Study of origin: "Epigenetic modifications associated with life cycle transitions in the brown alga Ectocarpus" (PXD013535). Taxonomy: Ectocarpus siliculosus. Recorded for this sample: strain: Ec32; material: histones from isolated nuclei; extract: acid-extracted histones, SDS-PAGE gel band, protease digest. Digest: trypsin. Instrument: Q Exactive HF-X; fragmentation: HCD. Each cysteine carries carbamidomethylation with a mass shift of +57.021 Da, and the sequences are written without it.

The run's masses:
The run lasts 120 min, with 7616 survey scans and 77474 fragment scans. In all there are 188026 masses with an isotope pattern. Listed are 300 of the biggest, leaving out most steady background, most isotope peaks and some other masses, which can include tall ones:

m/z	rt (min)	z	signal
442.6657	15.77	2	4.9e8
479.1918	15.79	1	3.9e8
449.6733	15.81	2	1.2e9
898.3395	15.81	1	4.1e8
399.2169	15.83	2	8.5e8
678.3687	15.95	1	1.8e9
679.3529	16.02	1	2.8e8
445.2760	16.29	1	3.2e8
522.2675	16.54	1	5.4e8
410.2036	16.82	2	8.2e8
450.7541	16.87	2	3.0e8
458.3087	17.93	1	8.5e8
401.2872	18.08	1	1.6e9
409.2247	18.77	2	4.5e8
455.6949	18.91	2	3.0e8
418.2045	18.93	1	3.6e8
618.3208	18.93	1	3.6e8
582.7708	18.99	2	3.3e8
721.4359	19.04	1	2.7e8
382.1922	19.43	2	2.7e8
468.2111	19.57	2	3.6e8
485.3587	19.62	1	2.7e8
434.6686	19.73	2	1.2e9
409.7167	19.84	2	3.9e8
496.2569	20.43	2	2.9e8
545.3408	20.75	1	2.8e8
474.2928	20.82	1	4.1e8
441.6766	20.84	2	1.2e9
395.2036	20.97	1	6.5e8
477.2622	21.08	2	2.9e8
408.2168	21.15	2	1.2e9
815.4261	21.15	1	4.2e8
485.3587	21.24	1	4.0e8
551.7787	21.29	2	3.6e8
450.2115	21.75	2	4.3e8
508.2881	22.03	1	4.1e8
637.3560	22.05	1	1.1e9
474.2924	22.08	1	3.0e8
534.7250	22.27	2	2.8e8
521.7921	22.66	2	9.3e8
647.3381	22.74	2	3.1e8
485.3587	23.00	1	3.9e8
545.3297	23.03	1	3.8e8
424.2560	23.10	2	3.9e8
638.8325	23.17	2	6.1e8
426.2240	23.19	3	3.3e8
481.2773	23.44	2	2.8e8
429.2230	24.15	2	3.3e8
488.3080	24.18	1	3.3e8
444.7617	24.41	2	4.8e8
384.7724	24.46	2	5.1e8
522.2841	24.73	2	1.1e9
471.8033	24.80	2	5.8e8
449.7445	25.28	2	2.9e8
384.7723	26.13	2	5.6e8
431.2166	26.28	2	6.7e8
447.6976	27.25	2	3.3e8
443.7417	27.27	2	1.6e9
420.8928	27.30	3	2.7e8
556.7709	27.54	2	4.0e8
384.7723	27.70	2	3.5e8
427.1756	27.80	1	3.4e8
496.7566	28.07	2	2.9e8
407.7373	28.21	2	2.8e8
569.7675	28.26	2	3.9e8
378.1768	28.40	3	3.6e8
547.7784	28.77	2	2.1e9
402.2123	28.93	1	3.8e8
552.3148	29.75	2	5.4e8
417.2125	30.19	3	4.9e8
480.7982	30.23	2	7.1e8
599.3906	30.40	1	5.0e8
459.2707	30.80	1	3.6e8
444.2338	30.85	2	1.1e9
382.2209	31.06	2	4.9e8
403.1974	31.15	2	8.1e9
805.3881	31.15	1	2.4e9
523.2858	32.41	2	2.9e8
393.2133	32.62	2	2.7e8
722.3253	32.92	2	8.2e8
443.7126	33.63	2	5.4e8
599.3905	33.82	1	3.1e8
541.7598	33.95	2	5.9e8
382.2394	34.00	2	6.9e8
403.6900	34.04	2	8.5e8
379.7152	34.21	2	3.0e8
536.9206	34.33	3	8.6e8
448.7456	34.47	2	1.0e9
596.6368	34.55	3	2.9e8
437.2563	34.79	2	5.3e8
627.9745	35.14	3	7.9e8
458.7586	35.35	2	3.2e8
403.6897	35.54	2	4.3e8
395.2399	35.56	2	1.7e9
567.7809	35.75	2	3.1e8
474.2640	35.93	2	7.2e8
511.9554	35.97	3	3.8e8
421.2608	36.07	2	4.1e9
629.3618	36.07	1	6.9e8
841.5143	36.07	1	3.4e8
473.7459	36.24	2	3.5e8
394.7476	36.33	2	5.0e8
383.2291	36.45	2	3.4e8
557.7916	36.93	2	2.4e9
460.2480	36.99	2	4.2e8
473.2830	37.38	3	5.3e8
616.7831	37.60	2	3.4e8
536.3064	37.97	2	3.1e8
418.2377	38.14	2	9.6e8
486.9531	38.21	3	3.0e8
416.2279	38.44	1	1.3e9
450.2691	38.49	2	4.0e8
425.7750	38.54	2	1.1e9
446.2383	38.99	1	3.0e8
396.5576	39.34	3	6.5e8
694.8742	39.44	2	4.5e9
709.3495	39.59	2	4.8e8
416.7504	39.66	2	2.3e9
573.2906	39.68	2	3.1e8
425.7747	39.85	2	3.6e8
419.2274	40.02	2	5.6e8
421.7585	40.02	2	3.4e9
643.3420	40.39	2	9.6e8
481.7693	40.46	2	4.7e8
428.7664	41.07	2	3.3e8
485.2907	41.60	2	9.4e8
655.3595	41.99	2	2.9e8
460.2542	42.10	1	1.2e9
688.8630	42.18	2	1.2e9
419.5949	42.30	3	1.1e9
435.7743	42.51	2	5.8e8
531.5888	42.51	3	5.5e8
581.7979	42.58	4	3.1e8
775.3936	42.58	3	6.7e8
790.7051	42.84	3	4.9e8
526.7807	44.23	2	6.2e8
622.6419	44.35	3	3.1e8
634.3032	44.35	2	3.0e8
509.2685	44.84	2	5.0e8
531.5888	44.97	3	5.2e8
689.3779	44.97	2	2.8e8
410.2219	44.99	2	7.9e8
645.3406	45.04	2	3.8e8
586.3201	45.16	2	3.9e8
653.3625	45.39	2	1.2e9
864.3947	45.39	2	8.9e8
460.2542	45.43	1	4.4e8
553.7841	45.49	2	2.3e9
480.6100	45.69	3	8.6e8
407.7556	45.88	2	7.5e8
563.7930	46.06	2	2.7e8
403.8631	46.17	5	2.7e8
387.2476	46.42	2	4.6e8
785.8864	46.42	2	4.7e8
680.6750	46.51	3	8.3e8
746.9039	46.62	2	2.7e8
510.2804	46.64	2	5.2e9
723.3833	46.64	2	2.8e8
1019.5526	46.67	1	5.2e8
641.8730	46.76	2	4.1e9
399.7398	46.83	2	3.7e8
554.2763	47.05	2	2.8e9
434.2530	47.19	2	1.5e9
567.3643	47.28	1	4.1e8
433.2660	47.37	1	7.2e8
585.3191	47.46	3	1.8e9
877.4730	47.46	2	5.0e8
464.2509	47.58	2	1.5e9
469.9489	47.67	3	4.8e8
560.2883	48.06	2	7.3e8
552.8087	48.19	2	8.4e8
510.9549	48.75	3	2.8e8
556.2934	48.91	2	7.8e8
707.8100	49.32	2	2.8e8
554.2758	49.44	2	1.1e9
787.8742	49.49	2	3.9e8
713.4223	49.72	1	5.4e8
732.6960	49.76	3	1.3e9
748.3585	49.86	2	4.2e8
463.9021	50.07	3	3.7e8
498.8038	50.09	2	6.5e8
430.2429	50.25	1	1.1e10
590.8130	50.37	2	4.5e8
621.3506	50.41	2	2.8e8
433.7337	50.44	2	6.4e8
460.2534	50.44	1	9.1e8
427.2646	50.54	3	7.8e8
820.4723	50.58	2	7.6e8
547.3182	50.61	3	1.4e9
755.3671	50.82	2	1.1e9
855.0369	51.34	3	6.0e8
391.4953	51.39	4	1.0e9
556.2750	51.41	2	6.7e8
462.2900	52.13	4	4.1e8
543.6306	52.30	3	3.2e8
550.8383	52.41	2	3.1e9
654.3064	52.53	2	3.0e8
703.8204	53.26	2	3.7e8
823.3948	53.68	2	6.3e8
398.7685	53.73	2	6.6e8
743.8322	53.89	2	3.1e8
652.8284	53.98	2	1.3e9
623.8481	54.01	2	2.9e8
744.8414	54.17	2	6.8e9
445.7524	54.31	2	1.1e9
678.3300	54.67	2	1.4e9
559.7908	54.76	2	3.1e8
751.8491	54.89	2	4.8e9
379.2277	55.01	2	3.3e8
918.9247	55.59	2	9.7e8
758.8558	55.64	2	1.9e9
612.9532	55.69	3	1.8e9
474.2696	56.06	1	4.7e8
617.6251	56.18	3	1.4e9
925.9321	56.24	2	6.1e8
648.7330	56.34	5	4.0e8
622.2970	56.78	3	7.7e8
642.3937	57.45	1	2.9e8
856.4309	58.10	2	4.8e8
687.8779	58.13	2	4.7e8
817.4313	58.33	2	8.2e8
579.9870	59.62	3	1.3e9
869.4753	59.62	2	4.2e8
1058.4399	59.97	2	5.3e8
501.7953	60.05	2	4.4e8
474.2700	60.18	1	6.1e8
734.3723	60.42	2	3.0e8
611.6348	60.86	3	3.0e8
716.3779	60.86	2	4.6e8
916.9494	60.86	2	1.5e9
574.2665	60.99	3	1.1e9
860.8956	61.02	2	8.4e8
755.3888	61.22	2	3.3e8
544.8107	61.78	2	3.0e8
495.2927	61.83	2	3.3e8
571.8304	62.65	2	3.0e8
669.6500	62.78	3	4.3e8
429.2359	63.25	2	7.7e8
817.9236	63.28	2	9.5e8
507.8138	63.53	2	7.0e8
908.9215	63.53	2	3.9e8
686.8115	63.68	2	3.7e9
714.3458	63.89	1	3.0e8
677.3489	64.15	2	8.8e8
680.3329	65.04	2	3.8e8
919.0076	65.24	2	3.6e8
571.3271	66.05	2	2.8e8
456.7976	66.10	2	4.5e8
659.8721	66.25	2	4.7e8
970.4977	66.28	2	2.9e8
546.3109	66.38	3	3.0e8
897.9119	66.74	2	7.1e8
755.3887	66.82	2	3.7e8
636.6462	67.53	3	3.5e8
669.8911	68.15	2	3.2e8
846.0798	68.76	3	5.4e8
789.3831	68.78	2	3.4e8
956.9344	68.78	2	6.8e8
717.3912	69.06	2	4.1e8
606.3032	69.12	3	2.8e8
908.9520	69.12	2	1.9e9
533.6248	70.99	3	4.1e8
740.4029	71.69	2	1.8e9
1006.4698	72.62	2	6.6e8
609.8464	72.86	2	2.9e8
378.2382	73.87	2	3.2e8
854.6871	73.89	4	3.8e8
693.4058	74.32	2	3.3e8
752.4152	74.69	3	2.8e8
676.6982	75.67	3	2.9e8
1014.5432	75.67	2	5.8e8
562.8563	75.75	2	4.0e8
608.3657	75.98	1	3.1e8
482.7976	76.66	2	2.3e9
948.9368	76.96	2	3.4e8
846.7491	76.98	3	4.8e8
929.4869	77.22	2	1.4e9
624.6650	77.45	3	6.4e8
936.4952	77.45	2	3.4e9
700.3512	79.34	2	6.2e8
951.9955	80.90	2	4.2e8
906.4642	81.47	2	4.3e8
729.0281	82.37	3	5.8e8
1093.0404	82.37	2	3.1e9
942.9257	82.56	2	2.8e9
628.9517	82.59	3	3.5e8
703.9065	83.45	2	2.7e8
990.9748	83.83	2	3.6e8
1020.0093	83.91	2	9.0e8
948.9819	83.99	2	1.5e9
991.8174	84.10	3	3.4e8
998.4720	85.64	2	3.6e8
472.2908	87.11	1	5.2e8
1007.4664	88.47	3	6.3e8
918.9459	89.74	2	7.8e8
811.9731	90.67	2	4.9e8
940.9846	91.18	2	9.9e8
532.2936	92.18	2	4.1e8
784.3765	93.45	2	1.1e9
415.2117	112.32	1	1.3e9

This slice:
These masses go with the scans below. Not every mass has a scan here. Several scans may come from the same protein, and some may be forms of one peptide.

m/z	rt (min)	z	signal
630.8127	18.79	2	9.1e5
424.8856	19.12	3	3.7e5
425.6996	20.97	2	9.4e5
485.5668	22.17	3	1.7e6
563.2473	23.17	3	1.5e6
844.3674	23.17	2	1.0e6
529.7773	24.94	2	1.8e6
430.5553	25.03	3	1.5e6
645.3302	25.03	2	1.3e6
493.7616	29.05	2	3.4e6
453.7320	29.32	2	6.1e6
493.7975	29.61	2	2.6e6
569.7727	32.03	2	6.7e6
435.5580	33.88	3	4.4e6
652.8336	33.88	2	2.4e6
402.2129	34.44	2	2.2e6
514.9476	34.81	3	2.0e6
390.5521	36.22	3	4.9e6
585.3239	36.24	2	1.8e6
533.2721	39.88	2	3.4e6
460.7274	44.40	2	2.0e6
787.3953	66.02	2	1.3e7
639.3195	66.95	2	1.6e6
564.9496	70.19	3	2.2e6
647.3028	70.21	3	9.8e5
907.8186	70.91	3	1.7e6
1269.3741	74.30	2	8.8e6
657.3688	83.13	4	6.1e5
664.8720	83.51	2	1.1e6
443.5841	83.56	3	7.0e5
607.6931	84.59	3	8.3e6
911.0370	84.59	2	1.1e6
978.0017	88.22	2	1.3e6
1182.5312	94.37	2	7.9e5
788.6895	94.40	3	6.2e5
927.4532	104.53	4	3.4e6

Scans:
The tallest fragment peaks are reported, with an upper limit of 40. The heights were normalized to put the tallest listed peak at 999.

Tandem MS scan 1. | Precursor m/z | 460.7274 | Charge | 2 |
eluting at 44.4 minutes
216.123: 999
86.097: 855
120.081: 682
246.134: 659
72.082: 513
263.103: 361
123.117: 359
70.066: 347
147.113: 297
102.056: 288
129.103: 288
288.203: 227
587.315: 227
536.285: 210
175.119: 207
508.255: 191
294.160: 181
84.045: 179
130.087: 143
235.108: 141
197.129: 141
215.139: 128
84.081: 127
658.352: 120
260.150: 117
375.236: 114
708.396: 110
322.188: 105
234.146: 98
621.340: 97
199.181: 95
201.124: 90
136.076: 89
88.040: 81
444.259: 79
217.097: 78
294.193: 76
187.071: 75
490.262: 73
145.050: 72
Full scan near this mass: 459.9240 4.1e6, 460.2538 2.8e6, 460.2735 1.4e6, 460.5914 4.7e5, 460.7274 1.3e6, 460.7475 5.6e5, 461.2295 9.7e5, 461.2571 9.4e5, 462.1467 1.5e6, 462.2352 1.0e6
Peptide call: FDAPDISR
Confidence: 99%
Other contenders: none in contention
From: Aminodeoxychorismate lyase (Esi_0181_0057, D8LGW0)
Peak assignments:
- 70.066: imm. P
- 86.097: imm. L/I
- 88.040: imm. D
- 120.081: imm. F
- 175.119: y1
- 235.108: a2
- 263.103: b2
- 294.160: y5++
- 375.236: y3
- 490.262: y4
- 587.315: y5
- 658.352: y6

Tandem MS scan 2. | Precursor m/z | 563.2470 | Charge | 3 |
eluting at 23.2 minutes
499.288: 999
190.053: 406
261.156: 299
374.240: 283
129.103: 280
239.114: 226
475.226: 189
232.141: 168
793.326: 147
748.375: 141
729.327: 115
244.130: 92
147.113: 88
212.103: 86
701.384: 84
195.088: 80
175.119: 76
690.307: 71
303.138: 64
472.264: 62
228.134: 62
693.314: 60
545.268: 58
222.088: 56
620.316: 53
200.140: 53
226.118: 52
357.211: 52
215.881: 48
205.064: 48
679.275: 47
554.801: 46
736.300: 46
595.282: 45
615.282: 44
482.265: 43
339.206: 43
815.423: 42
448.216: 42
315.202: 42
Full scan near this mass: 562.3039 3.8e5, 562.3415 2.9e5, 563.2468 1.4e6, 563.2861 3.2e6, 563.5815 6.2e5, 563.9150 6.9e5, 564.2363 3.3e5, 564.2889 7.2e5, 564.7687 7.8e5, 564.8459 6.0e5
Peptide call: THPNIGAGM[Oxidation]GGGM[Oxidation]GADGR
Confidence: 99%
Other contenders: none in contention
From: Uncharacterized protein (Esi_0023_0017, D8LIT5)
Peak assignments:
- 175.119: y1
- 232.141: y2
- 239.114: b2
- 475.226: y5
- 615.282: y7-CH4SO
- 620.316: b6
- 729.327: y9-CH4SO
- 736.300: y8
- 748.375: b8
- 793.326: y9

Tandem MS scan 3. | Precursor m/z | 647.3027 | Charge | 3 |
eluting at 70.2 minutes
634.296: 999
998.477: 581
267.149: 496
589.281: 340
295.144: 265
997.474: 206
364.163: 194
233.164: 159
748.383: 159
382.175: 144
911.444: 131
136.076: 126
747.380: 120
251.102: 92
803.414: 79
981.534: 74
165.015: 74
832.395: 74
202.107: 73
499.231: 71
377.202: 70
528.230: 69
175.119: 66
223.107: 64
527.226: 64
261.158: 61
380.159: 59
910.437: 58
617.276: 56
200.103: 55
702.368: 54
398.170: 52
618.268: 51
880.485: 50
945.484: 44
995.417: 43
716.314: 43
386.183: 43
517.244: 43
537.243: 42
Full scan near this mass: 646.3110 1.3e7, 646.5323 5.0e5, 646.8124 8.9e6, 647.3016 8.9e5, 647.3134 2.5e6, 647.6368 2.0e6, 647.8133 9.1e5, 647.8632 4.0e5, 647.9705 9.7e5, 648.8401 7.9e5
Peptide call: unknown
A peptide near this m/z would explain some peaks: FFSYIPGMSSR [z=2] - y1 175.119, b2 295.144, b3 382.175, y5 537.243, y6 634.296, y7 747.380, y9 997.474

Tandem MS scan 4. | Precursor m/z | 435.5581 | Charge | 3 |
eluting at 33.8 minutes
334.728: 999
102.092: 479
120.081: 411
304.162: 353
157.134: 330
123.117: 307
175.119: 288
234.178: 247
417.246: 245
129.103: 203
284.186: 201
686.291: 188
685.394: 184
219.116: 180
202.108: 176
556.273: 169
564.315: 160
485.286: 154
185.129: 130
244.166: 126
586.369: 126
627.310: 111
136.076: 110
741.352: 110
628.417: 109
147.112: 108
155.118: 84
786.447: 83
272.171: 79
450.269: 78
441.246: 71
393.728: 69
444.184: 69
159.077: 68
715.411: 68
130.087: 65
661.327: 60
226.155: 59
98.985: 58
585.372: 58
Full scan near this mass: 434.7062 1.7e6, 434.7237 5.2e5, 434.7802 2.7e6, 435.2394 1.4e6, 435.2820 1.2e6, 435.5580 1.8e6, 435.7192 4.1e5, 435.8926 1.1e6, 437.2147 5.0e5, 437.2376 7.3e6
Peptide call: KPSGADANFLER
Confidence: 99%
Other contenders: none in contention
From: C2 domain-containing protein (Esi_0145_0021, D8LF91)
Peak assignments:
- 120.081: imm. F
- 175.119: y1
- 226.155: b2
- 304.162: y2
- 417.246: y3
- 441.246: b5
- 556.273: b6
- 564.315: y4
- 627.310: b7
- 661.327: y5-NH3
- 741.352: b8

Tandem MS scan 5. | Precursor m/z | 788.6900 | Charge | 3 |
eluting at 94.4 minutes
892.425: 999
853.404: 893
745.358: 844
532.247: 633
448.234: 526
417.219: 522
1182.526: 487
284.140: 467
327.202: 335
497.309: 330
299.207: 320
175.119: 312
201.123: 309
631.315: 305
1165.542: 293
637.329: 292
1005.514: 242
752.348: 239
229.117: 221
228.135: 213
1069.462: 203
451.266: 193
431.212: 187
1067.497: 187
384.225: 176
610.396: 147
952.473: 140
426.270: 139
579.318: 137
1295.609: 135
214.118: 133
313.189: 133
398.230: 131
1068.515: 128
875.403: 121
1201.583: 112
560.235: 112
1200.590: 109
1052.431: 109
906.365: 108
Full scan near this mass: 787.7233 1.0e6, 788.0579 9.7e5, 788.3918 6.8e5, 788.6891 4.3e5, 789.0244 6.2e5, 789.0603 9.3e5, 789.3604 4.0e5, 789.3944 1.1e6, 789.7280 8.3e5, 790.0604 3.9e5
Peptide call: EVFSDVDNYIDDVTDADLYR
Confidence: 99%
Other contenders: none in contention
From: C2 domain-containing protein (Esi_0145_0021, D8LF91)
Peak assignments:
- 175.119: y1
- 201.123: a2
- 229.117: b2
- 451.266: y3
- 560.235: b5-H2O
- 637.329: y5
- 752.348: y6
- 853.404: y7
- 952.473: y8
- 1067.497: y9
- 1182.526: b10
- 1295.609: y11
Probably co-isolated: LGGVVAIAAATEM[Oxidation]CLFNVDGGQR [z=3] - b3 228.135, b4 327.202, y4 417.219, b5 426.270, b6 497.309, y5 532.247, y6 631.315, y7 745.358, y8 892.425, y9 1005.514, y10 1165.542

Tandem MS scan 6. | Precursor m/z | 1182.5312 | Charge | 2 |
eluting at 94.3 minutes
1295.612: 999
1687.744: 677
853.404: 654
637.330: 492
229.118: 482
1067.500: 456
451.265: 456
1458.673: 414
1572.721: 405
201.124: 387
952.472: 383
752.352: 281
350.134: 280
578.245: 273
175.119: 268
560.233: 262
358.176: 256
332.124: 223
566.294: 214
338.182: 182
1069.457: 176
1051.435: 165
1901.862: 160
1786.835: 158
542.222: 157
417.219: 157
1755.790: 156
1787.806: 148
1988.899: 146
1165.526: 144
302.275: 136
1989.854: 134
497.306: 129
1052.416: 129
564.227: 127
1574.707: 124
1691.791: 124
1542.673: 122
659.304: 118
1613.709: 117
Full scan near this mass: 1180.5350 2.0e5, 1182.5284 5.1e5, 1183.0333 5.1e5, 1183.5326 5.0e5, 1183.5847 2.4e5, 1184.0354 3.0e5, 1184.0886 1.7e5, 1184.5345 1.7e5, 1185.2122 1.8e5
The same neutral mass as scan 5, in a different charge state and at about the same time. Recurring here: scan 5's y1, y3, y5, y6, y7, y8, y9 and y11.
Peptide call: EVFSDVDNYIDDVTDADLYR
Confidence: 99%
Other contenders: none in contention
From: C2 domain-containing protein (Esi_0145_0021, D8LF91)
Peak assignments:
- 175.119: y1
- 201.124: a2
- 229.118: b2
- 332.124: internal FSD-H2O
- 338.182: y2
- 350.134: internal FSD
- 358.176: b3-H2O
- 451.265: y3
- 560.233: b5-H2O
- 566.294: y4
- 578.245: b5
- 637.330: y5
- 659.304: b6-H2O
- 752.352: y6
- 853.404: y7
- 952.472: y8
- 1051.435: b9-H2O
- 1052.416: b9-NH3
- 1067.500: y9
- 1295.612: y11
- 1458.673: y12
- 1572.721: y13
- 1687.744: y14

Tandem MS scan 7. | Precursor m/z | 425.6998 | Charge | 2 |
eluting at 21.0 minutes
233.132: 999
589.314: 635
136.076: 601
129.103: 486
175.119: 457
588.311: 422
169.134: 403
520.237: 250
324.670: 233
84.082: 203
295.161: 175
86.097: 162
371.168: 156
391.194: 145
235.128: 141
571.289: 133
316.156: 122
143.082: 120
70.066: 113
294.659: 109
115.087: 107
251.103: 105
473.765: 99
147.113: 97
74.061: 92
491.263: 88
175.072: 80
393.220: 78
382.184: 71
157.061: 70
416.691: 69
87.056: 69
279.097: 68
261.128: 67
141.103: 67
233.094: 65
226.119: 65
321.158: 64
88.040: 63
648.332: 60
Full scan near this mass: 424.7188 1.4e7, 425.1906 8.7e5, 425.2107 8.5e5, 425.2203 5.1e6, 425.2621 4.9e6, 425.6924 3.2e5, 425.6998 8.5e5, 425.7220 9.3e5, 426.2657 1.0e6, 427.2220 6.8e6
Peptide call: KSDEDTR
Confidence: 55%
Other contenders: none in contention
From: Plant heme peroxidase family profile domain-containing protein (CAT, D7G523), if the peptide is right
Peak assignments:
- 74.061: imm. T
- 84.082: imm. K-NH3
- 88.040: imm. D
- 175.119: y1
- 391.194: y3
- 416.691: p-H2O++
- 520.237: y4

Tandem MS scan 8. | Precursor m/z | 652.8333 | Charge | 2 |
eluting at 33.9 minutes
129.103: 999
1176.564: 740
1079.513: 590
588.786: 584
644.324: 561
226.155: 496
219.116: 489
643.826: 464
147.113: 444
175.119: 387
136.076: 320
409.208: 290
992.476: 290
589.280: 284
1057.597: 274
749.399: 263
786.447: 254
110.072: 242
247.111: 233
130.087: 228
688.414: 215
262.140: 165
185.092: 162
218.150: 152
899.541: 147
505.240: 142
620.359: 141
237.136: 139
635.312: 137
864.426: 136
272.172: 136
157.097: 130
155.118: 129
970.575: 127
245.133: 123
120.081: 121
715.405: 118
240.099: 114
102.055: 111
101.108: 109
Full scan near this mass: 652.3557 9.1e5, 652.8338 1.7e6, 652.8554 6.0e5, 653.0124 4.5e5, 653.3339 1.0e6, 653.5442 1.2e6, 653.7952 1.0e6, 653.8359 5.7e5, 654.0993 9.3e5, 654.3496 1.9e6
Peptide call: KPSGADANFLER
Confidence: 99%
Other contenders: none in contention
From: C2 domain-containing protein (Esi_0145_0021, D8LF91)
Peak assignments:
- 101.108: a1
- 102.055: imm. E
- 120.081: imm. F
- 157.097: internal PS-CO
- 175.119: y1
- 185.092: internal PS
- 226.155: b2
- 588.786: y11++
- 643.826: p-H2O++
- 644.324: p-NH3++
- 749.399: y6
- 864.426: y7
- 992.476: y9
- 1079.513: y10
- 1176.564: y11

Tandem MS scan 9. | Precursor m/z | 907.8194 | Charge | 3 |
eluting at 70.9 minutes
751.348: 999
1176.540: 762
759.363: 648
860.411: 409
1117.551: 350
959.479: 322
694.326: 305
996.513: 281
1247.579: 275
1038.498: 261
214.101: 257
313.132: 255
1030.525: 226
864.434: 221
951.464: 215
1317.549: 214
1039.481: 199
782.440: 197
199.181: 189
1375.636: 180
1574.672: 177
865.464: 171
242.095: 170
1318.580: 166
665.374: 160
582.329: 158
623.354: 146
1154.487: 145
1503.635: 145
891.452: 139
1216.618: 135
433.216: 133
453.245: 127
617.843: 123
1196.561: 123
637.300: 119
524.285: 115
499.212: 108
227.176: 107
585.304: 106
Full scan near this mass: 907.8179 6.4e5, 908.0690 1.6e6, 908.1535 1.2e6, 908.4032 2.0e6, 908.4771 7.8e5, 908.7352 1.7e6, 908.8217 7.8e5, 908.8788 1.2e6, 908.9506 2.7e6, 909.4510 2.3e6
Peptide call: TVPATAAATVVPVGGAAAVSAVTPGEASGGGK
Confidence: 60%
Other contenders: none in contention
From: Uncharacterized protein (Esi_0023_0017, D8LIT5), if the peptide is right
Peak assignments:
- 453.245: internal PVGGAA
- 499.212: internal PGEASG
- 759.363: y9
- 860.411: y10
- 959.479: y11
- 1030.525: y12
- 1117.551: y13
- 1216.618: y14

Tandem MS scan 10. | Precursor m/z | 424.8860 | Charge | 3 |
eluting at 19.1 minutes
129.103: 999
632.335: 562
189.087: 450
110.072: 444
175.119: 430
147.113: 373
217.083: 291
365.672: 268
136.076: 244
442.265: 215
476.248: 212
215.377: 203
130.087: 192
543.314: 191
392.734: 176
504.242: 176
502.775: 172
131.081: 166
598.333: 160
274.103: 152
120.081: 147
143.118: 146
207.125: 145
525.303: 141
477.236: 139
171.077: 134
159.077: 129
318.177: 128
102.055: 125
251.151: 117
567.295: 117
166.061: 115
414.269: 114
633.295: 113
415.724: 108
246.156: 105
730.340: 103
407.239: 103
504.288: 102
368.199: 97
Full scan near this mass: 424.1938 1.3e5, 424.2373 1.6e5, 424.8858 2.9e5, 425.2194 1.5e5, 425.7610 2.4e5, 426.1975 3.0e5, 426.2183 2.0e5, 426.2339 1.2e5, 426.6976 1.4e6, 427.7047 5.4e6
Peptide call: none found

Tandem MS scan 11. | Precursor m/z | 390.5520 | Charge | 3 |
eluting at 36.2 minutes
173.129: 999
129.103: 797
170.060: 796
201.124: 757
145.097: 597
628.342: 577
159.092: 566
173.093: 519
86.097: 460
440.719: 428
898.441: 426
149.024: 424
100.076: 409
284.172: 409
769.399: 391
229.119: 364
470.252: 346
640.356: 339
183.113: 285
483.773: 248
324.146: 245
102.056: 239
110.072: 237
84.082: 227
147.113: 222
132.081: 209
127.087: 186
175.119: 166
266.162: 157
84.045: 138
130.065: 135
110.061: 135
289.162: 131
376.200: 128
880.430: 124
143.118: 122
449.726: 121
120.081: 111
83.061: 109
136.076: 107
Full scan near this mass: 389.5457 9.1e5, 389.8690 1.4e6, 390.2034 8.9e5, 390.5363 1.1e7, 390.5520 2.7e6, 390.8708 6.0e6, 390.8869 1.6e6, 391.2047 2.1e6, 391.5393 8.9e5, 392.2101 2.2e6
Peptide call: WQVKPLENR
Confidence: 90%
Other contenders: none in contention
From: C2 domain-containing protein (Esi_0145_0021, D8LF91)
Peak assignments:
- 84.045: imm. E-H2O
- 84.082: imm. K-NH3
- 86.097: imm. L/I
- 102.056: imm. E
- 159.092: imm. W
- 175.119: y1
- 289.162: y2
- 483.773: y8-NH3++
- 628.342: y5
Probably co-isolated: ATVEEGIWHK [z=3] - y1 147.113, b2 173.093, y2 284.172, y3 470.252, y5 640.356, y6 769.399, y7 898.441

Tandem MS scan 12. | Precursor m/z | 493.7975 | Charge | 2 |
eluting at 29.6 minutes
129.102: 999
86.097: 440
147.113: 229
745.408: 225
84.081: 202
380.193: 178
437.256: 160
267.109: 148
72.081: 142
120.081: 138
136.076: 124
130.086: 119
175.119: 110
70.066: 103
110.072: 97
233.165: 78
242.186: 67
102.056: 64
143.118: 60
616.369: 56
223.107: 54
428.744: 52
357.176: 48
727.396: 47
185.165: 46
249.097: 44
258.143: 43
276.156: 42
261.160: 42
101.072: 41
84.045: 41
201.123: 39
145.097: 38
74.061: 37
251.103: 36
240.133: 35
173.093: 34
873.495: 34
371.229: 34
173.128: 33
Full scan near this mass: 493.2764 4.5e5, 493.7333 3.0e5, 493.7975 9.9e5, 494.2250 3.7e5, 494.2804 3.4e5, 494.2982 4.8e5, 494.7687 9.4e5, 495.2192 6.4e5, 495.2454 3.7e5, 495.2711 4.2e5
Peptide call: KLELENLK
Confidence: 65%
Other contenders: none in contention
From: Uncharacterized protein (Esi_0049_0065, D7G2Y1), if the peptide is right
Peak assignments:
- 84.045: imm. E-H2O
- 84.081: imm. K-NH3
- 86.097: imm. L/I
- 102.056: imm. E
- 129.102: y1-H2O
- 130.086: y1-NH3
- 147.113: y1
- 242.186: b2
- 357.176: internal LEN
- 371.229: b3
- 616.369: y5
- 727.396: b6
- 745.408: y6

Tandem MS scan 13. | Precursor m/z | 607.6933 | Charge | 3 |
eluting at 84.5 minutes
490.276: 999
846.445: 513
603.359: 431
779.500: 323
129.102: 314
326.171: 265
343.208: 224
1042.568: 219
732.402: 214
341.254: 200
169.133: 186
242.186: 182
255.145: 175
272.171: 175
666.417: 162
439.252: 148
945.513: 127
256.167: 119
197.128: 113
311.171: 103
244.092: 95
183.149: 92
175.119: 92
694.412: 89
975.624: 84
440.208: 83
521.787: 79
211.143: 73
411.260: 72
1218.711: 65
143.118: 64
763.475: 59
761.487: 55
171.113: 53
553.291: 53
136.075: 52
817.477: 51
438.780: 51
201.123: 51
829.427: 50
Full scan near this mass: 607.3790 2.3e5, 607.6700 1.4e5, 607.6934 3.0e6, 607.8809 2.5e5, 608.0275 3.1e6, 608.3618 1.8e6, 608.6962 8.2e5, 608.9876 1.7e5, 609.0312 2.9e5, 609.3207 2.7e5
Peptide call: LKVPLDLPVNEIFAPR
Confidence: 98%
Other contenders: none in contention
From: C2 domain-containing protein (Esi_0145_0021, D8LF91)
Peak assignments:
- 169.133: internal VP-CO
- 175.119: y1
- 197.128: internal VP
- 211.143: b4-NH3++
- 242.186: b2
- 244.092: internal NE
- 255.145: y2-NH3
- 272.171: y2
- 311.171: internal PVN
- 326.171: internal PLD
- 341.254: b3
- 343.208: y3
- 438.780: b8++
- 439.252: internal PLDL
- 490.276: y4
- 521.787: y9++
- 603.359: y5
- 666.417: b6
- 732.402: y6
- 761.487: b7-H2O
- 779.500: b7
- 846.445: y7
- 945.513: y8
- 975.624: b9
- 1042.568: y9
- 1218.711: b11

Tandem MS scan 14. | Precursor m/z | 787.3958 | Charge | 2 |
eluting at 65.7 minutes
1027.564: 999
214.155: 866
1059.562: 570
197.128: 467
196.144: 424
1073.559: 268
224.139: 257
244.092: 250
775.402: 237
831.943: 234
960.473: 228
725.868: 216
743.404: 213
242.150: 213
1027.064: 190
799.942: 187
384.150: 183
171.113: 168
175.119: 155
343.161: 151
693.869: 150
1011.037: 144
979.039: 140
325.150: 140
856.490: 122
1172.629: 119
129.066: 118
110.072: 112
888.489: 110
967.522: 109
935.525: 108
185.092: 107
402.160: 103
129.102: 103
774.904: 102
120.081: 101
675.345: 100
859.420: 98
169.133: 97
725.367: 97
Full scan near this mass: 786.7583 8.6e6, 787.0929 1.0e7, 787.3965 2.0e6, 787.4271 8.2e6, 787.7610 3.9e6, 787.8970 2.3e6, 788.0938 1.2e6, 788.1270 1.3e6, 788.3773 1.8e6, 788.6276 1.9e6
Peptide call: NESAVLTEVLDNNR
Confidence: 90%
Other contenders: none in contention
From: Dimethylmenaquinone methyltransferase (Esi_0626_0001, D7G556)
Peak assignments:
- 175.119: y1
- 244.092: b2
- 384.150: b4-H2O
- 402.160: b4
- 859.420: y7
- 960.473: y8
- 1073.559: y9
- 1172.629: y10

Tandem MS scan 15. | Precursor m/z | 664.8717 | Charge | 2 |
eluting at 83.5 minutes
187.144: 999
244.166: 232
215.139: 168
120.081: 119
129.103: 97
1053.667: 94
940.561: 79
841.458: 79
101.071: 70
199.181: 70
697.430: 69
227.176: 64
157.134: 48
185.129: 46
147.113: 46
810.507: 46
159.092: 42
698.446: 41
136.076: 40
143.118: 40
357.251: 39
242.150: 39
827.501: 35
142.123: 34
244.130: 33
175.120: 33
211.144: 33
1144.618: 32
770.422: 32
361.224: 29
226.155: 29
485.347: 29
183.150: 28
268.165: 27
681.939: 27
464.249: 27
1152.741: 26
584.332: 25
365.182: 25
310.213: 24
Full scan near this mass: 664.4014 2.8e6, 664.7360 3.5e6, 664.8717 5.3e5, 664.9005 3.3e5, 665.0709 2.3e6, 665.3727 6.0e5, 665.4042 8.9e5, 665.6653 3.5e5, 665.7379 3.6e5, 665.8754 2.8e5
Peptide call: LAGFVAYVIGYR
Confidence: 90%
Other contenders: none in contention
From: Glutathione S-transferase 3, mitochondrial (mGST, D7FIN3)
Peak assignments:
- 120.081: imm. F
- 136.076: imm. Y
- 157.134: a2
- 175.120: y1
- 185.129: b2
- 242.150: b3
- 770.422: y6
- 841.458: y7
- 1144.618: y10
Probably co-isolated: TISGVNGPLVILENVKLPK [z=3] - y1 147.113, b2 215.139, y2 244.166, y3 357.251, y4 485.347, y7 827.501, y9 1053.667, y10 1152.741

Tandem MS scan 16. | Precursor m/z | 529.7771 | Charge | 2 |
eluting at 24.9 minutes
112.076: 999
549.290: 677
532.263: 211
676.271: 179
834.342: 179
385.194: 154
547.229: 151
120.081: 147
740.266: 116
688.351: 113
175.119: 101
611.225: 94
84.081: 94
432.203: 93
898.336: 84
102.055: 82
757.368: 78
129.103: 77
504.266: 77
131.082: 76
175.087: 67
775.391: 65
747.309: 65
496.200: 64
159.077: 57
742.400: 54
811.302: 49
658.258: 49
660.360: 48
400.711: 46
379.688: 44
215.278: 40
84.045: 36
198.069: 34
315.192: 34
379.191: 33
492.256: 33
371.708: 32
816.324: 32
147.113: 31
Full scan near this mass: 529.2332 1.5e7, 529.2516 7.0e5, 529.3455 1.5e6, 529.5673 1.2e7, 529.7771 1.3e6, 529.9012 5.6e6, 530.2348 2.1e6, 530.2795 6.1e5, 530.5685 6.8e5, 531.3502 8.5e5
Peptide call: no confident match

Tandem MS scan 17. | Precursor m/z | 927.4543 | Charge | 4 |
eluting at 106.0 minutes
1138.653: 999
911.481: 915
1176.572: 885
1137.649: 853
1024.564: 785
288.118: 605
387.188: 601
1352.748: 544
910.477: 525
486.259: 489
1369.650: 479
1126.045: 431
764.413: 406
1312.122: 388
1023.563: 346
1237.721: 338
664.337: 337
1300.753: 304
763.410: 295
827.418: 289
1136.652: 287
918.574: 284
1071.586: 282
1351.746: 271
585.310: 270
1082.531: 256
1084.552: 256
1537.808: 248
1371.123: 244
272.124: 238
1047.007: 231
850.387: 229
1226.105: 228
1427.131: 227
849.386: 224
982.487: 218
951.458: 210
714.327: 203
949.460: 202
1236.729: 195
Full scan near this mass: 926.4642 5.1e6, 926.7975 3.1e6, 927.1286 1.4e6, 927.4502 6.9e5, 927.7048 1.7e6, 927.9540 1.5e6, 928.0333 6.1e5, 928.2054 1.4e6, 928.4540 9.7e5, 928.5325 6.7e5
Peptide call: none found

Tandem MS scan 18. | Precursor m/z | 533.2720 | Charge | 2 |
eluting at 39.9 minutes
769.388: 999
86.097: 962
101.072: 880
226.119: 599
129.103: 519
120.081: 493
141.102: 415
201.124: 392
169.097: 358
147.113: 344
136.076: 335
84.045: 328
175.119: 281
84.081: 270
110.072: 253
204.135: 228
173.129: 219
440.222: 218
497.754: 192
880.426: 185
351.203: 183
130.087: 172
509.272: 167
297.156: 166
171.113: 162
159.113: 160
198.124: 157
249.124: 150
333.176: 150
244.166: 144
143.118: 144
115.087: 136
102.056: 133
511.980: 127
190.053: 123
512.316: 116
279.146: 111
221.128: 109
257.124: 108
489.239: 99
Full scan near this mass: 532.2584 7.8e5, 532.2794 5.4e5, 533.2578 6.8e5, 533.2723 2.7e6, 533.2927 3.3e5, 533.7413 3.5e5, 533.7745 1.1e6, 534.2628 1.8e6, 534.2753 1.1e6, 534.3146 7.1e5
Peptide call: APQPYSAFGK
Confidence: 99%
Other contenders: none in contention
From: Uncharacterized protein (Esi_0023_0017, D8LIT5)
Peak assignments:
- 84.045: imm. Q-NH3
- 84.081: imm. K-NH3
- 101.072: imm. Q
- 120.081: imm. F
- 129.103: y1-H2O
- 130.087: y1-NH3
- 136.076: imm. Y
- 141.102: a2
- 147.113: y1
- 169.097: b2
- 198.124: internal PQ-CO
- 204.135: y2
- 226.119: internal PQ
- 279.146: b3-H2O
- 297.156: b3
- 351.203: y3
- 440.222: y8-H2O++
- 489.239: y9-NH3++
- 497.754: y9++
- 509.272: y5
- 769.388: y7
- 880.426: y8-NH3

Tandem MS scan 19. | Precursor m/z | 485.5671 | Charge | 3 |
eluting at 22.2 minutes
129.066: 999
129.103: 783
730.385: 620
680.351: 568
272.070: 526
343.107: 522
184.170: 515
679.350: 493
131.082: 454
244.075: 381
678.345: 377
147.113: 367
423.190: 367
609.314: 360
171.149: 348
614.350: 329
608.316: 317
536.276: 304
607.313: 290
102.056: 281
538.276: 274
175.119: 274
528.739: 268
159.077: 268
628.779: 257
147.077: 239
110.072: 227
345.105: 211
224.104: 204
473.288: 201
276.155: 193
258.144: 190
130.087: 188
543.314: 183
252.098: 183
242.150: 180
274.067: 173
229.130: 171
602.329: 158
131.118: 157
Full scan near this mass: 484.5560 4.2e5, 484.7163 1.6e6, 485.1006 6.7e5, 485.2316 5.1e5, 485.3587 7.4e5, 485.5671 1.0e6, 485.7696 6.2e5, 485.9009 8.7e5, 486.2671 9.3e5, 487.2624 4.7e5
Peptide call: VVAEHQDEDASVR
Confidence: 90%
Other contenders: none in contention
From: Nug1, nuclear ribosome-associated GTPase (Nug1, D7G1C4)
Peak assignments:
- 102.056: imm. E
- 110.072: imm. H
- 171.149: a2
- 175.119: y1
- 528.739: y9++
- 536.276: b5
- 628.779: y11++

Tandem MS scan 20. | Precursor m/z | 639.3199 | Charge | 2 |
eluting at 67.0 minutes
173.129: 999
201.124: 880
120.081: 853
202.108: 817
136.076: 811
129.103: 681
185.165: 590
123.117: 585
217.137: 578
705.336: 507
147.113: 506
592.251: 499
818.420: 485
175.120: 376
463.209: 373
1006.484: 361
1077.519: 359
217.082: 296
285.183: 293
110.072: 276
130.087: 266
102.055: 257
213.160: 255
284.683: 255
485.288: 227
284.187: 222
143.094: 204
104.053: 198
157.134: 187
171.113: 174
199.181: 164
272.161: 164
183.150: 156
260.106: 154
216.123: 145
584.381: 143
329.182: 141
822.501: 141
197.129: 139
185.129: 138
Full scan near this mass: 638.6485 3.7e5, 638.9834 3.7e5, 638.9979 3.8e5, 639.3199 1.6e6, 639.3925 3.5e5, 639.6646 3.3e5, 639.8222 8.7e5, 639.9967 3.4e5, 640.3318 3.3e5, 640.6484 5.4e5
Peptide call: SLAGMLIEGACR
Confidence: 99%
Other contenders: none in contention
From: Dimethylmenaquinone methyltransferase (Esi_0626_0001, D7G556)
Peak assignments:
- 102.055: imm. E
- 104.053: imm. M
- 173.129: a2
- 175.120: y1
- 201.124: b2
- 260.106: internal AGM
- 272.161: b3
- 329.182: b4
- 463.209: y4
- 592.251: y5
- 705.336: y6
- 818.420: y7
- 1006.484: y9
- 1077.519: y10

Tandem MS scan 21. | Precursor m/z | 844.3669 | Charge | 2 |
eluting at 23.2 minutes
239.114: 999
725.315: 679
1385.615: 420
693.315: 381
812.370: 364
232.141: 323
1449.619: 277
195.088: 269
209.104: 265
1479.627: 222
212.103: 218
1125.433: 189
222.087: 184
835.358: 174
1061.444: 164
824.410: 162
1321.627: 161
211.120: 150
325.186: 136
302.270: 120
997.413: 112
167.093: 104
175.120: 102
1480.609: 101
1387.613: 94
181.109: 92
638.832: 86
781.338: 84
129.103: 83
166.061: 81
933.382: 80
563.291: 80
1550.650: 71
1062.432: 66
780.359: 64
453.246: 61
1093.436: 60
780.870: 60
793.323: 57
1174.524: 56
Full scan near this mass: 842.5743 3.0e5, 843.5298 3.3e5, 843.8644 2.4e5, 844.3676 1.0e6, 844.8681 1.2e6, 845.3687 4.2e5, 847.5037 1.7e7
Same neutral mass as scan 2, at another charge and at about the same time. Shared peaks include scan 2's b2, y1, y2 and y9.
Peptide call: THPNIGAGM[Oxidation]GGGM[Oxidation]GADGR
Confidence: 90%
Other contenders: none in contention
From: Uncharacterized protein (Esi_0023_0017, D8LIT5)
Peak assignments:
- 175.120: y1
- 211.120: a2
- 212.103: internal PN
- 232.141: y2
- 239.114: b2
- 325.186: internal PNI
- 453.246: internal PNIGA
- 563.291: b5
- 693.315: y16-CH4SO++
- 725.315: y16++
- 793.323: y9
- 812.370: p-CH4SO++
- 835.358: p-H2O++
- 933.382: y11-CH4SO
- 1061.444: y13-CH4SO
- 1125.433: y13
- 1174.524: y14-CH4SO
- 1385.615: y16-CH4SO
- 1449.619: y16

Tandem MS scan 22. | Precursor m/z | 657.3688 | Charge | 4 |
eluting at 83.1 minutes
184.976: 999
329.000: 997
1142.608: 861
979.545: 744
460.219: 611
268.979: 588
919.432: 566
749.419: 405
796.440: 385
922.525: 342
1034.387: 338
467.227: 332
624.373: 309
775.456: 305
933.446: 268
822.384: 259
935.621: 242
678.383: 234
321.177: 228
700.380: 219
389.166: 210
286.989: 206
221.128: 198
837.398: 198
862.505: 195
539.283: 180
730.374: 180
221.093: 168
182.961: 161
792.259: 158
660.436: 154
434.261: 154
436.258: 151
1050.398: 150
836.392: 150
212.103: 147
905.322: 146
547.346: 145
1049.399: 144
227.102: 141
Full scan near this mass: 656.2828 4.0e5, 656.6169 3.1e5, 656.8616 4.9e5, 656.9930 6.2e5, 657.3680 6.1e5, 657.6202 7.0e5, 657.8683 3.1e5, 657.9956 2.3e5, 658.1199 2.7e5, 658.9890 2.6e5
Peptide call: IKDPGIPNSLPFKEEVLAEIAFAK
Confidence: 90%
Other contenders: none in contention
From: Nug1, nuclear ribosome-associated GTPase (Nug1, D7G1C4)
Peak assignments:
- 436.258: y4
- 624.373: b6
- 678.383: y6
- 749.419: y7
- 796.440: y14++
- 862.505: y8
Probably co-isolated: AVYGFDLLLSSK [z=2] - y3 321.177, y4 434.261, y5 547.346, y7 775.456, y8 922.525, y9 979.545, y10 1142.608

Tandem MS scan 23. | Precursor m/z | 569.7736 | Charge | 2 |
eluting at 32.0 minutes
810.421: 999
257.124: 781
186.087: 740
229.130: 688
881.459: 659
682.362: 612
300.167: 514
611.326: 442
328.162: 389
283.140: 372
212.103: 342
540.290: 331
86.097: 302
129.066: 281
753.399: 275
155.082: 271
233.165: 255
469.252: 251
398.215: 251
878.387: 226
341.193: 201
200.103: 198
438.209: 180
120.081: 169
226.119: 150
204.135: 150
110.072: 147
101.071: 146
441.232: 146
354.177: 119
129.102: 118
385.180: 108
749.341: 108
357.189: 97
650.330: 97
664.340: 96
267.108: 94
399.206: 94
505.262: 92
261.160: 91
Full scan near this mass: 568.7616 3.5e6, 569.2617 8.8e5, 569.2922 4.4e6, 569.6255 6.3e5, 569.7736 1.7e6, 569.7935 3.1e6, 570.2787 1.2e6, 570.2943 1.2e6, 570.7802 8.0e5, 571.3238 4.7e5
Peptide call: LFESEQTER
Confidence: 90%
Other contenders: none in contention
From: C2 domain-containing protein (Esi_0145_0021, D8LF91)
Peak assignments:
- 86.097: imm. L/I
- 101.071: imm. Q
- 120.081: imm. F
- 233.165: a2
- 261.160: b2
- 749.341: y6
- 878.387: y7

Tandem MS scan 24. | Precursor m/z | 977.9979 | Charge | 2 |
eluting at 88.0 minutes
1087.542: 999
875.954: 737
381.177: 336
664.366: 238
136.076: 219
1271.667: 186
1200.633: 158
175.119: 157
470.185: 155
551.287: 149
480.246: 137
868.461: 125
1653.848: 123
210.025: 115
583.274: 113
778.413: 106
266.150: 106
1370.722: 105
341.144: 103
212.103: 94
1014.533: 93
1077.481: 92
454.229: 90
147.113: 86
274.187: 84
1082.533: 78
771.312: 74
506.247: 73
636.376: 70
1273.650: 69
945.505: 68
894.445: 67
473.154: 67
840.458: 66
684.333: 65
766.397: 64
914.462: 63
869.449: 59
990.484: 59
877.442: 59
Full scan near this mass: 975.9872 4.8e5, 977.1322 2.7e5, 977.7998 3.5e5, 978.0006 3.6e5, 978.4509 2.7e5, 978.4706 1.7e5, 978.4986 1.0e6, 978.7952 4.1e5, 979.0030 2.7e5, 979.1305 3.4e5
Peptide call: GFPPADVALPPDVEFEVR
Confidence: 99%
Other contenders: none in contention
From: C2 domain-containing protein (Esi_0145_0021, D8LF91)
Peak assignments:
- 175.119: y1
- 266.150: internal PPA
- 274.187: y2
- 381.177: internal PPAD
- 454.229: internal PADVA
- 480.246: internal PPADV
- 684.333: b7
- 778.413: y6
- 840.458: a9
- 868.461: b9
- 875.954: y16++
- 990.484: y8
- 1087.542: y9
- 1200.633: y10
- 1271.667: y11
- 1370.722: y12
- 1653.848: y15

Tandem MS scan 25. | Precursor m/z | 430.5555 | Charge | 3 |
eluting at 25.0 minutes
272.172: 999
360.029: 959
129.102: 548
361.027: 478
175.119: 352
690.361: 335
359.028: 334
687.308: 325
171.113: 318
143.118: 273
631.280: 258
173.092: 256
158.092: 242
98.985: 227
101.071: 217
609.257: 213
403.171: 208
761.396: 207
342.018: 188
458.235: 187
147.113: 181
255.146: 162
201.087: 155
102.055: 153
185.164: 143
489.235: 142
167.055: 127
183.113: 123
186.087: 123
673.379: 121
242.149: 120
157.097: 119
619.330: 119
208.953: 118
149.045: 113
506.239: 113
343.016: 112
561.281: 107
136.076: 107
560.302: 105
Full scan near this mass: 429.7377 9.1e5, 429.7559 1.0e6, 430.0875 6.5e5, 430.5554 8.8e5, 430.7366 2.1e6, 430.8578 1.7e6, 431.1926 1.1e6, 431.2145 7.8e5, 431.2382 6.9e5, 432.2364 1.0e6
Peptide call: AEVLNTPDKM[Oxidation]R
Confidence: 60%
Other contenders: none in contention
From: C2 domain-containing protein (Esi_0145_0021, D8LF91), if the peptide is right
Peak assignments:
- 102.055: imm. E
- 158.092: y1-NH3
- 173.092: a2
- 175.119: y1
- 201.087: b2

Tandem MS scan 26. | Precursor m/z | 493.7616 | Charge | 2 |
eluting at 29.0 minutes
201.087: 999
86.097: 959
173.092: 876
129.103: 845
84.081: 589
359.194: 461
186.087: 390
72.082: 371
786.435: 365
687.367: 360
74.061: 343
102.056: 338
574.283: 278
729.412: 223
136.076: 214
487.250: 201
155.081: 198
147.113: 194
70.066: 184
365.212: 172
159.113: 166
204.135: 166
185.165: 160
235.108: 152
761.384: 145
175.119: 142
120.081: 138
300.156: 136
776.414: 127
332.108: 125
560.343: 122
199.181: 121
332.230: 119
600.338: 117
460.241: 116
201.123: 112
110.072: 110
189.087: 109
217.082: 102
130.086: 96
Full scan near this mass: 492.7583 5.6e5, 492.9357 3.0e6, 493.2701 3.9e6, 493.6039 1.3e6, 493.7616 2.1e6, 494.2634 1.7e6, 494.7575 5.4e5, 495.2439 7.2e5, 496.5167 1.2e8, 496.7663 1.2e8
Peptide call: AEVLNTPDK
Confidence: 99%
Other contenders: none in contention
From: C2 domain-containing protein (Esi_0145_0021, D8LF91)
Peak assignments:
- 70.066: imm. P
- 72.082: imm. V
- 74.061: imm. T
- 84.081: imm. K-NH3
- 86.097: imm. L/I
- 102.056: imm. E
- 129.103: y1-H2O
- 130.086: y1-NH3
- 147.113: y1
- 173.092: a2
- 201.087: b2
- 300.156: b3
- 359.194: y3
- 460.241: y4
- 574.283: y5
- 687.367: y6
- 786.435: y7
Probably co-isolated: KSVGDLTSEDLKGK [z=3] - y2 204.135, y3 332.230, b5 487.250, y5 560.343, b6 600.338, y7 776.414

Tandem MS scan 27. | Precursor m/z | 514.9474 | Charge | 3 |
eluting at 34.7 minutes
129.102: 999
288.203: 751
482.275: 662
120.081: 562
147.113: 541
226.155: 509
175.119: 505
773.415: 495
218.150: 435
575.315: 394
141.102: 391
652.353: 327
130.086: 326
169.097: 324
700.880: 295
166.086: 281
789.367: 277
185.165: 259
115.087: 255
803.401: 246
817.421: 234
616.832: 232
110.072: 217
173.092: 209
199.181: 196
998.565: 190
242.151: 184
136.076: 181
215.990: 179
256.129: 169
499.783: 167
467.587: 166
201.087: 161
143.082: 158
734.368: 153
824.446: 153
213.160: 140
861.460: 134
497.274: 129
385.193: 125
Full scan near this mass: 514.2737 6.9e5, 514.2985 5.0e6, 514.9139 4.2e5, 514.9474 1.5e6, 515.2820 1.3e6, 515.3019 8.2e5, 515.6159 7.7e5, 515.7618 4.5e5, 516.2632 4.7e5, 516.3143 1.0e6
Peptide call: AAPASFPKPTPTTTR
Confidence: 99%
Other contenders: none in contention
From: Uncharacterized protein (Esi_0023_0017, D8LIT5)
Peak assignments:
- 115.087: a2
- 120.081: imm. F
- 143.082: b2
- 175.119: y1
- 256.129: internal PAS
- 467.587: y13+++
- 499.783: y9++
- 575.315: y5
- 616.832: y11++
- 652.353: y12++
- 700.880: y13++
- 773.415: y7
- 998.565: y9

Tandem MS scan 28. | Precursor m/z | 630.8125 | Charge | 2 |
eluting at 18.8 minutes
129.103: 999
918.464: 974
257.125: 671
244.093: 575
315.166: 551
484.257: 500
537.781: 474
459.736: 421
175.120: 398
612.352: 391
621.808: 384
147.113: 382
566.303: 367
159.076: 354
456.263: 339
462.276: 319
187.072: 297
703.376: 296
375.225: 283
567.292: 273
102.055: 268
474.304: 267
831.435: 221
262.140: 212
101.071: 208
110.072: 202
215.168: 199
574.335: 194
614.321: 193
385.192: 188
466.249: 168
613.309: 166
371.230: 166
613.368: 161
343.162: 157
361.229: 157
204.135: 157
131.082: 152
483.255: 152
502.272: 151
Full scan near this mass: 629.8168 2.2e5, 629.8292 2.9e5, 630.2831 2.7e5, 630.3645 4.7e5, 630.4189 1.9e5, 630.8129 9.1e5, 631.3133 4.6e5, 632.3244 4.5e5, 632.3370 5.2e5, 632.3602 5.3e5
Peptide call: GEGVSQEEAARK
Confidence: 99%
Other contenders: none in contention
From: Uncharacterized protein (Esi_0023_0017, D8LIT5)
Peak assignments:
- 101.071: imm. Q
- 102.055: imm. E
- 129.103: y1-H2O
- 147.113: y1
- 159.076: a2
- 187.072: b2
- 244.093: b3
- 315.166: a4
- 343.162: b4
- 459.736: y8++
- 537.781: y10++
- 574.335: y5
- 621.808: p-H2O++
- 703.376: y6
- 831.435: y7
- 918.464: y8

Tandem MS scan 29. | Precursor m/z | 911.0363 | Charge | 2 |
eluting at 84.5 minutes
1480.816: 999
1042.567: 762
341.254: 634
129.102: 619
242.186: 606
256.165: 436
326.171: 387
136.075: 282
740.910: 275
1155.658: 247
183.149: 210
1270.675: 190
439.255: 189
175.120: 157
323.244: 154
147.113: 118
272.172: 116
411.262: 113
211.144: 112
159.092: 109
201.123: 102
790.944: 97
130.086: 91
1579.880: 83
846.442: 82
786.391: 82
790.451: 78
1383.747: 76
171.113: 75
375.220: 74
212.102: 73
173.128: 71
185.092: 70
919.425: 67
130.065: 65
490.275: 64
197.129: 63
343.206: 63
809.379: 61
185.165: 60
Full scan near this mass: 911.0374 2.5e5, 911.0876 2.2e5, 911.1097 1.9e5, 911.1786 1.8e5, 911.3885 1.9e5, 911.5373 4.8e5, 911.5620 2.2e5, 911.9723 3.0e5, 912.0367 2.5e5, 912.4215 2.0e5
The same neutral mass as scan 13, in a different charge state and at about the same time. Recurring here: scan 13's b2, b3, y1, y2, y3, y4, y7 and y9.
Peptide call: LKVPLDLPVNEIFAPR
Confidence: 99%
Other contenders: none in contention
From: C2 domain-containing protein (Esi_0145_0021, D8LF91)
Peak assignments:
- 175.120: y1
- 183.149: internal PL-CO
- 197.129: internal VP
- 211.144: internal PL
- 242.186: b2
- 272.172: y2
- 323.244: b3-H2O
- 326.171: internal PLD
- 341.254: b3
- 343.206: y3
- 439.255: internal PLDL
- 490.275: y4
- 740.910: y13++
- 790.451: y14++
- 846.442: y7
- 1042.567: y9
- 1155.658: y10
- 1270.675: y11
- 1383.747: y12
- 1480.816: y13
- 1579.880: y14

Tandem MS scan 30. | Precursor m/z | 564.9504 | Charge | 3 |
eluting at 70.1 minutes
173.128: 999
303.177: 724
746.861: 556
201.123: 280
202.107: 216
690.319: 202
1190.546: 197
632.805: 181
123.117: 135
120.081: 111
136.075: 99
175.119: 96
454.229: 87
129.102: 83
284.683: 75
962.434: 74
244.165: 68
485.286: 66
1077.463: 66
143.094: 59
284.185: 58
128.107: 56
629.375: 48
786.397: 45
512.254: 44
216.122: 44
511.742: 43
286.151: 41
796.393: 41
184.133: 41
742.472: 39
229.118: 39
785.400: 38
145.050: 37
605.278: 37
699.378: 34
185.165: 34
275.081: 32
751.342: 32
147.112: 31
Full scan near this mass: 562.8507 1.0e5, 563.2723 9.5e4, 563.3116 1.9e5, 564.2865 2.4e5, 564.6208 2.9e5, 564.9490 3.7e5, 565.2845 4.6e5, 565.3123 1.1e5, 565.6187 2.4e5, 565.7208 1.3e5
Peptide call: TVIDLEDRWFDQR
Confidence: 99%
Other contenders: none in contention
From: C2 domain-containing protein (Esi_0145_0021, D8LF91)
Peak assignments:
- 120.081: imm. F
- 173.128: a2
- 175.119: y1
- 201.123: b2
- 229.118: internal ID
- 286.151: y2-NH3
- 303.177: y2
- 454.229: y6++
- 511.742: y7++
- 605.278: internal DRWF
- 632.805: y9++
- 690.319: y10++
- 746.861: y11++
- 796.393: y12++

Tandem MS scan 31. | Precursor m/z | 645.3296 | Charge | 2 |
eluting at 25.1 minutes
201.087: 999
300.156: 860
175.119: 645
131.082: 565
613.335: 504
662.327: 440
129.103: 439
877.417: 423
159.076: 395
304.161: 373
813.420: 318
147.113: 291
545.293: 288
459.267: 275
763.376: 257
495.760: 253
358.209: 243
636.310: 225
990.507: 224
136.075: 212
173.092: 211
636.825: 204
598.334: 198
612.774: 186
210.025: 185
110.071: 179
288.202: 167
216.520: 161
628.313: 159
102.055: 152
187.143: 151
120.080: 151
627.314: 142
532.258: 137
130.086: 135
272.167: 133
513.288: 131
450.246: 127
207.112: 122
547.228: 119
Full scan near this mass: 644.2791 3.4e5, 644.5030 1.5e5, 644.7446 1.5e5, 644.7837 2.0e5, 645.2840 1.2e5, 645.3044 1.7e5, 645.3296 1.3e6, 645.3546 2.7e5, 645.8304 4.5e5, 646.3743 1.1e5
Compared with scan 26, the neutral mass is about 303.14 Da heavier. Recurring here: that scan's b2 and b3. Shifted by that mass: scan 26's y1 to 450.246 (y3 here), y3 to 662.327 (y5 here), y4 to 763.376 (y6 here), y5 to 877.417 (y7 here), y6 to 990.507 (y8 here).
Peptide call: AEVLNTPDKM[Oxidation]R
Confidence: 99%
Other contenders: none in contention
From: C2 domain-containing protein (Esi_0145_0021, D8LF91)
Peak assignments:
- 102.055: imm. E
- 173.092: a2
- 175.119: y1
- 201.087: b2
- 300.156: b3
- 450.246: y3
- 495.760: y8++
- 513.288: y9-CH4SO++
- 545.293: y9++
- 598.334: y5-CH4SO
- 613.335: p-CH4SO++
- 636.825: p-NH3++
- 662.327: y5
- 763.376: y6
- 813.420: y7-CH4SO
- 877.417: y7
- 990.507: y8

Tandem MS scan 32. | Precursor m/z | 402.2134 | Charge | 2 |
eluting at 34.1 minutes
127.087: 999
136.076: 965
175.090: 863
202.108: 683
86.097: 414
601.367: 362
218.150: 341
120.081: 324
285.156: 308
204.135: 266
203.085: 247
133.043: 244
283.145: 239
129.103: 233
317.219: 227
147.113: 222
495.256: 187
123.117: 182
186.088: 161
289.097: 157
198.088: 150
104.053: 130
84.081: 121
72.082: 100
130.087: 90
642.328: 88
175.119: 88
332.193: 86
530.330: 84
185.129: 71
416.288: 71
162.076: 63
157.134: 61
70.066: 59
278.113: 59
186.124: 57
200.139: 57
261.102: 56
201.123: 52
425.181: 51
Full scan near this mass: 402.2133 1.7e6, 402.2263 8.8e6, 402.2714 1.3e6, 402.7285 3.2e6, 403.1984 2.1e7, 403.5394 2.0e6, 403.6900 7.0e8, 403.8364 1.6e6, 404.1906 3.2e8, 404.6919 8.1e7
Peptide call: no peptide assigned

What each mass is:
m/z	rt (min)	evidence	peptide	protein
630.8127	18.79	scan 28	GEGVSQEEAARK	Uncharacterized protein (D8LIT5)
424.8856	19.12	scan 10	not assigned	-
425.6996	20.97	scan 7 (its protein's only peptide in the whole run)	KSDEDTR (uncertain)	CAT, if the peptide is right (rests on one peptide)
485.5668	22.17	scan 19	VVAEHQDEDASVR	Nug1
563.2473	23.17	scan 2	THPNIGAGM[Oxidation]GGGM[Oxidation]GADGR	Uncharacterized protein (D8LIT5)
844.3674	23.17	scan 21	THPNIGAGM[Oxidation]GGGM[Oxidation]GADGR	Uncharacterized protein (D8LIT5)
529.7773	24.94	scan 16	not assigned	-
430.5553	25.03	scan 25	AEVLNTPDKM[Oxidation]R (uncertain)	C2 domain-containing protein (D8LF91), if the peptide is right
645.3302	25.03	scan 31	AEVLNTPDKM[Oxidation]R	C2 domain-containing protein (D8LF91)
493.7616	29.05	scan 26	AEVLNTPDK	C2 domain-containing protein (D8LF91)
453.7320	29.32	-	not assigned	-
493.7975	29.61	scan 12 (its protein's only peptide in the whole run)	KLELENLK (uncertain)	Uncharacterized protein (D7G2Y1), if the peptide is right (rests on one peptide)
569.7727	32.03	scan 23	LFESEQTER	C2 domain-containing protein (D8LF91)
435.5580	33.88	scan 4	KPSGADANFLER	C2 domain-containing protein (D8LF91)
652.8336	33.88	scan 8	KPSGADANFLER	C2 domain-containing protein (D8LF91)
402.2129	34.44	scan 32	not assigned	-
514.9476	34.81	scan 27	AAPASFPKPTPTTTR	Uncharacterized protein (D8LIT5)
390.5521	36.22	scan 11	WQVKPLENR	C2 domain-containing protein (D8LF91)
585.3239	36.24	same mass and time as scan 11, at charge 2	WQVKPLENR	C2 domain-containing protein (D8LF91)
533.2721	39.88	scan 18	APQPYSAFGK	Uncharacterized protein (D8LIT5)
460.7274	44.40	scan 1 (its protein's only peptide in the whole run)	FDAPDISR	Aminodeoxychorismate lyase (D8LGW0) (rests on one peptide)
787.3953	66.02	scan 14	NESAVLTEVLDNNR	Dimethylmenaquinone methyltransferase (D7G556)
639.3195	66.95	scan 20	SLAGMLIEGACR	Dimethylmenaquinone methyltransferase (D7G556)
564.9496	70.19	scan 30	TVIDLEDRWFDQR	C2 domain-containing protein (D8LF91)
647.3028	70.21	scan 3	not assigned	-
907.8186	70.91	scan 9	TVPATAAATVVPVGGAAAVSAVTPGEASGGGK (uncertain)	Uncharacterized protein (D8LIT5), if the peptide is right
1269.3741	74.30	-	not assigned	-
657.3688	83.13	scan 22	IKDPGIPNSLPFKEEVLAEIAFAK	Nug1
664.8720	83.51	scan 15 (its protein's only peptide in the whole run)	LAGFVAYVIGYR	mGST (rests on one peptide)
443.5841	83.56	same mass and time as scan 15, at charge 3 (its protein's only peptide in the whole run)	LAGFVAYVIGYR	mGST (rests on one peptide)
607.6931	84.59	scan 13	LKVPLDLPVNEIFAPR	C2 domain-containing protein (D8LF91)
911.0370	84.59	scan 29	LKVPLDLPVNEIFAPR	C2 domain-containing protein (D8LF91)
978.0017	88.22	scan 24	GFPPADVALPPDVEFEVR	C2 domain-containing protein (D8LF91)
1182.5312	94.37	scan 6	EVFSDVDNYIDDVTDADLYR	C2 domain-containing protein (D8LF91)
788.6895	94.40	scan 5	EVFSDVDNYIDDVTDADLYR	C2 domain-containing protein (D8LF91)
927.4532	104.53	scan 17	not assigned	-

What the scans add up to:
- Scans 2, 18, 21, 27 and 28: 4 peptides of Uncharacterized protein (Esi_0023_0017, D8LIT5). These scans cover residues 91-108, 114-123, 204-215 and 278-292 of its 802 residues. Scan 9 may belong here too.
- Scans 4, 5, 6, 8, 11, 13, 23, 24, 26, 29, 30 and 31: 9 peptides of C2 domain-containing protein (Esi_0145_0021, D8LF91). These scans cover residues 1049-1076, 1251-1270, 1303-1315, 1325-1344, 1372-1389 and 1498-1506 of its 1837 residues. Scan 25 may belong here too.
- Scans 14 and 20: 2 peptides of Dimethylmenaquinone methyltransferase (Esi_0626_0001, D7G556). These scans cover residues 90-101 and 180-193 of its 211 residues.
- Scans 19 and 22: 2 peptides of Nug1, nuclear ribosome-associated GTPase (Nug1, D7G1C4). These scans cover residues 44-67 and 120-132 of its 631 residues.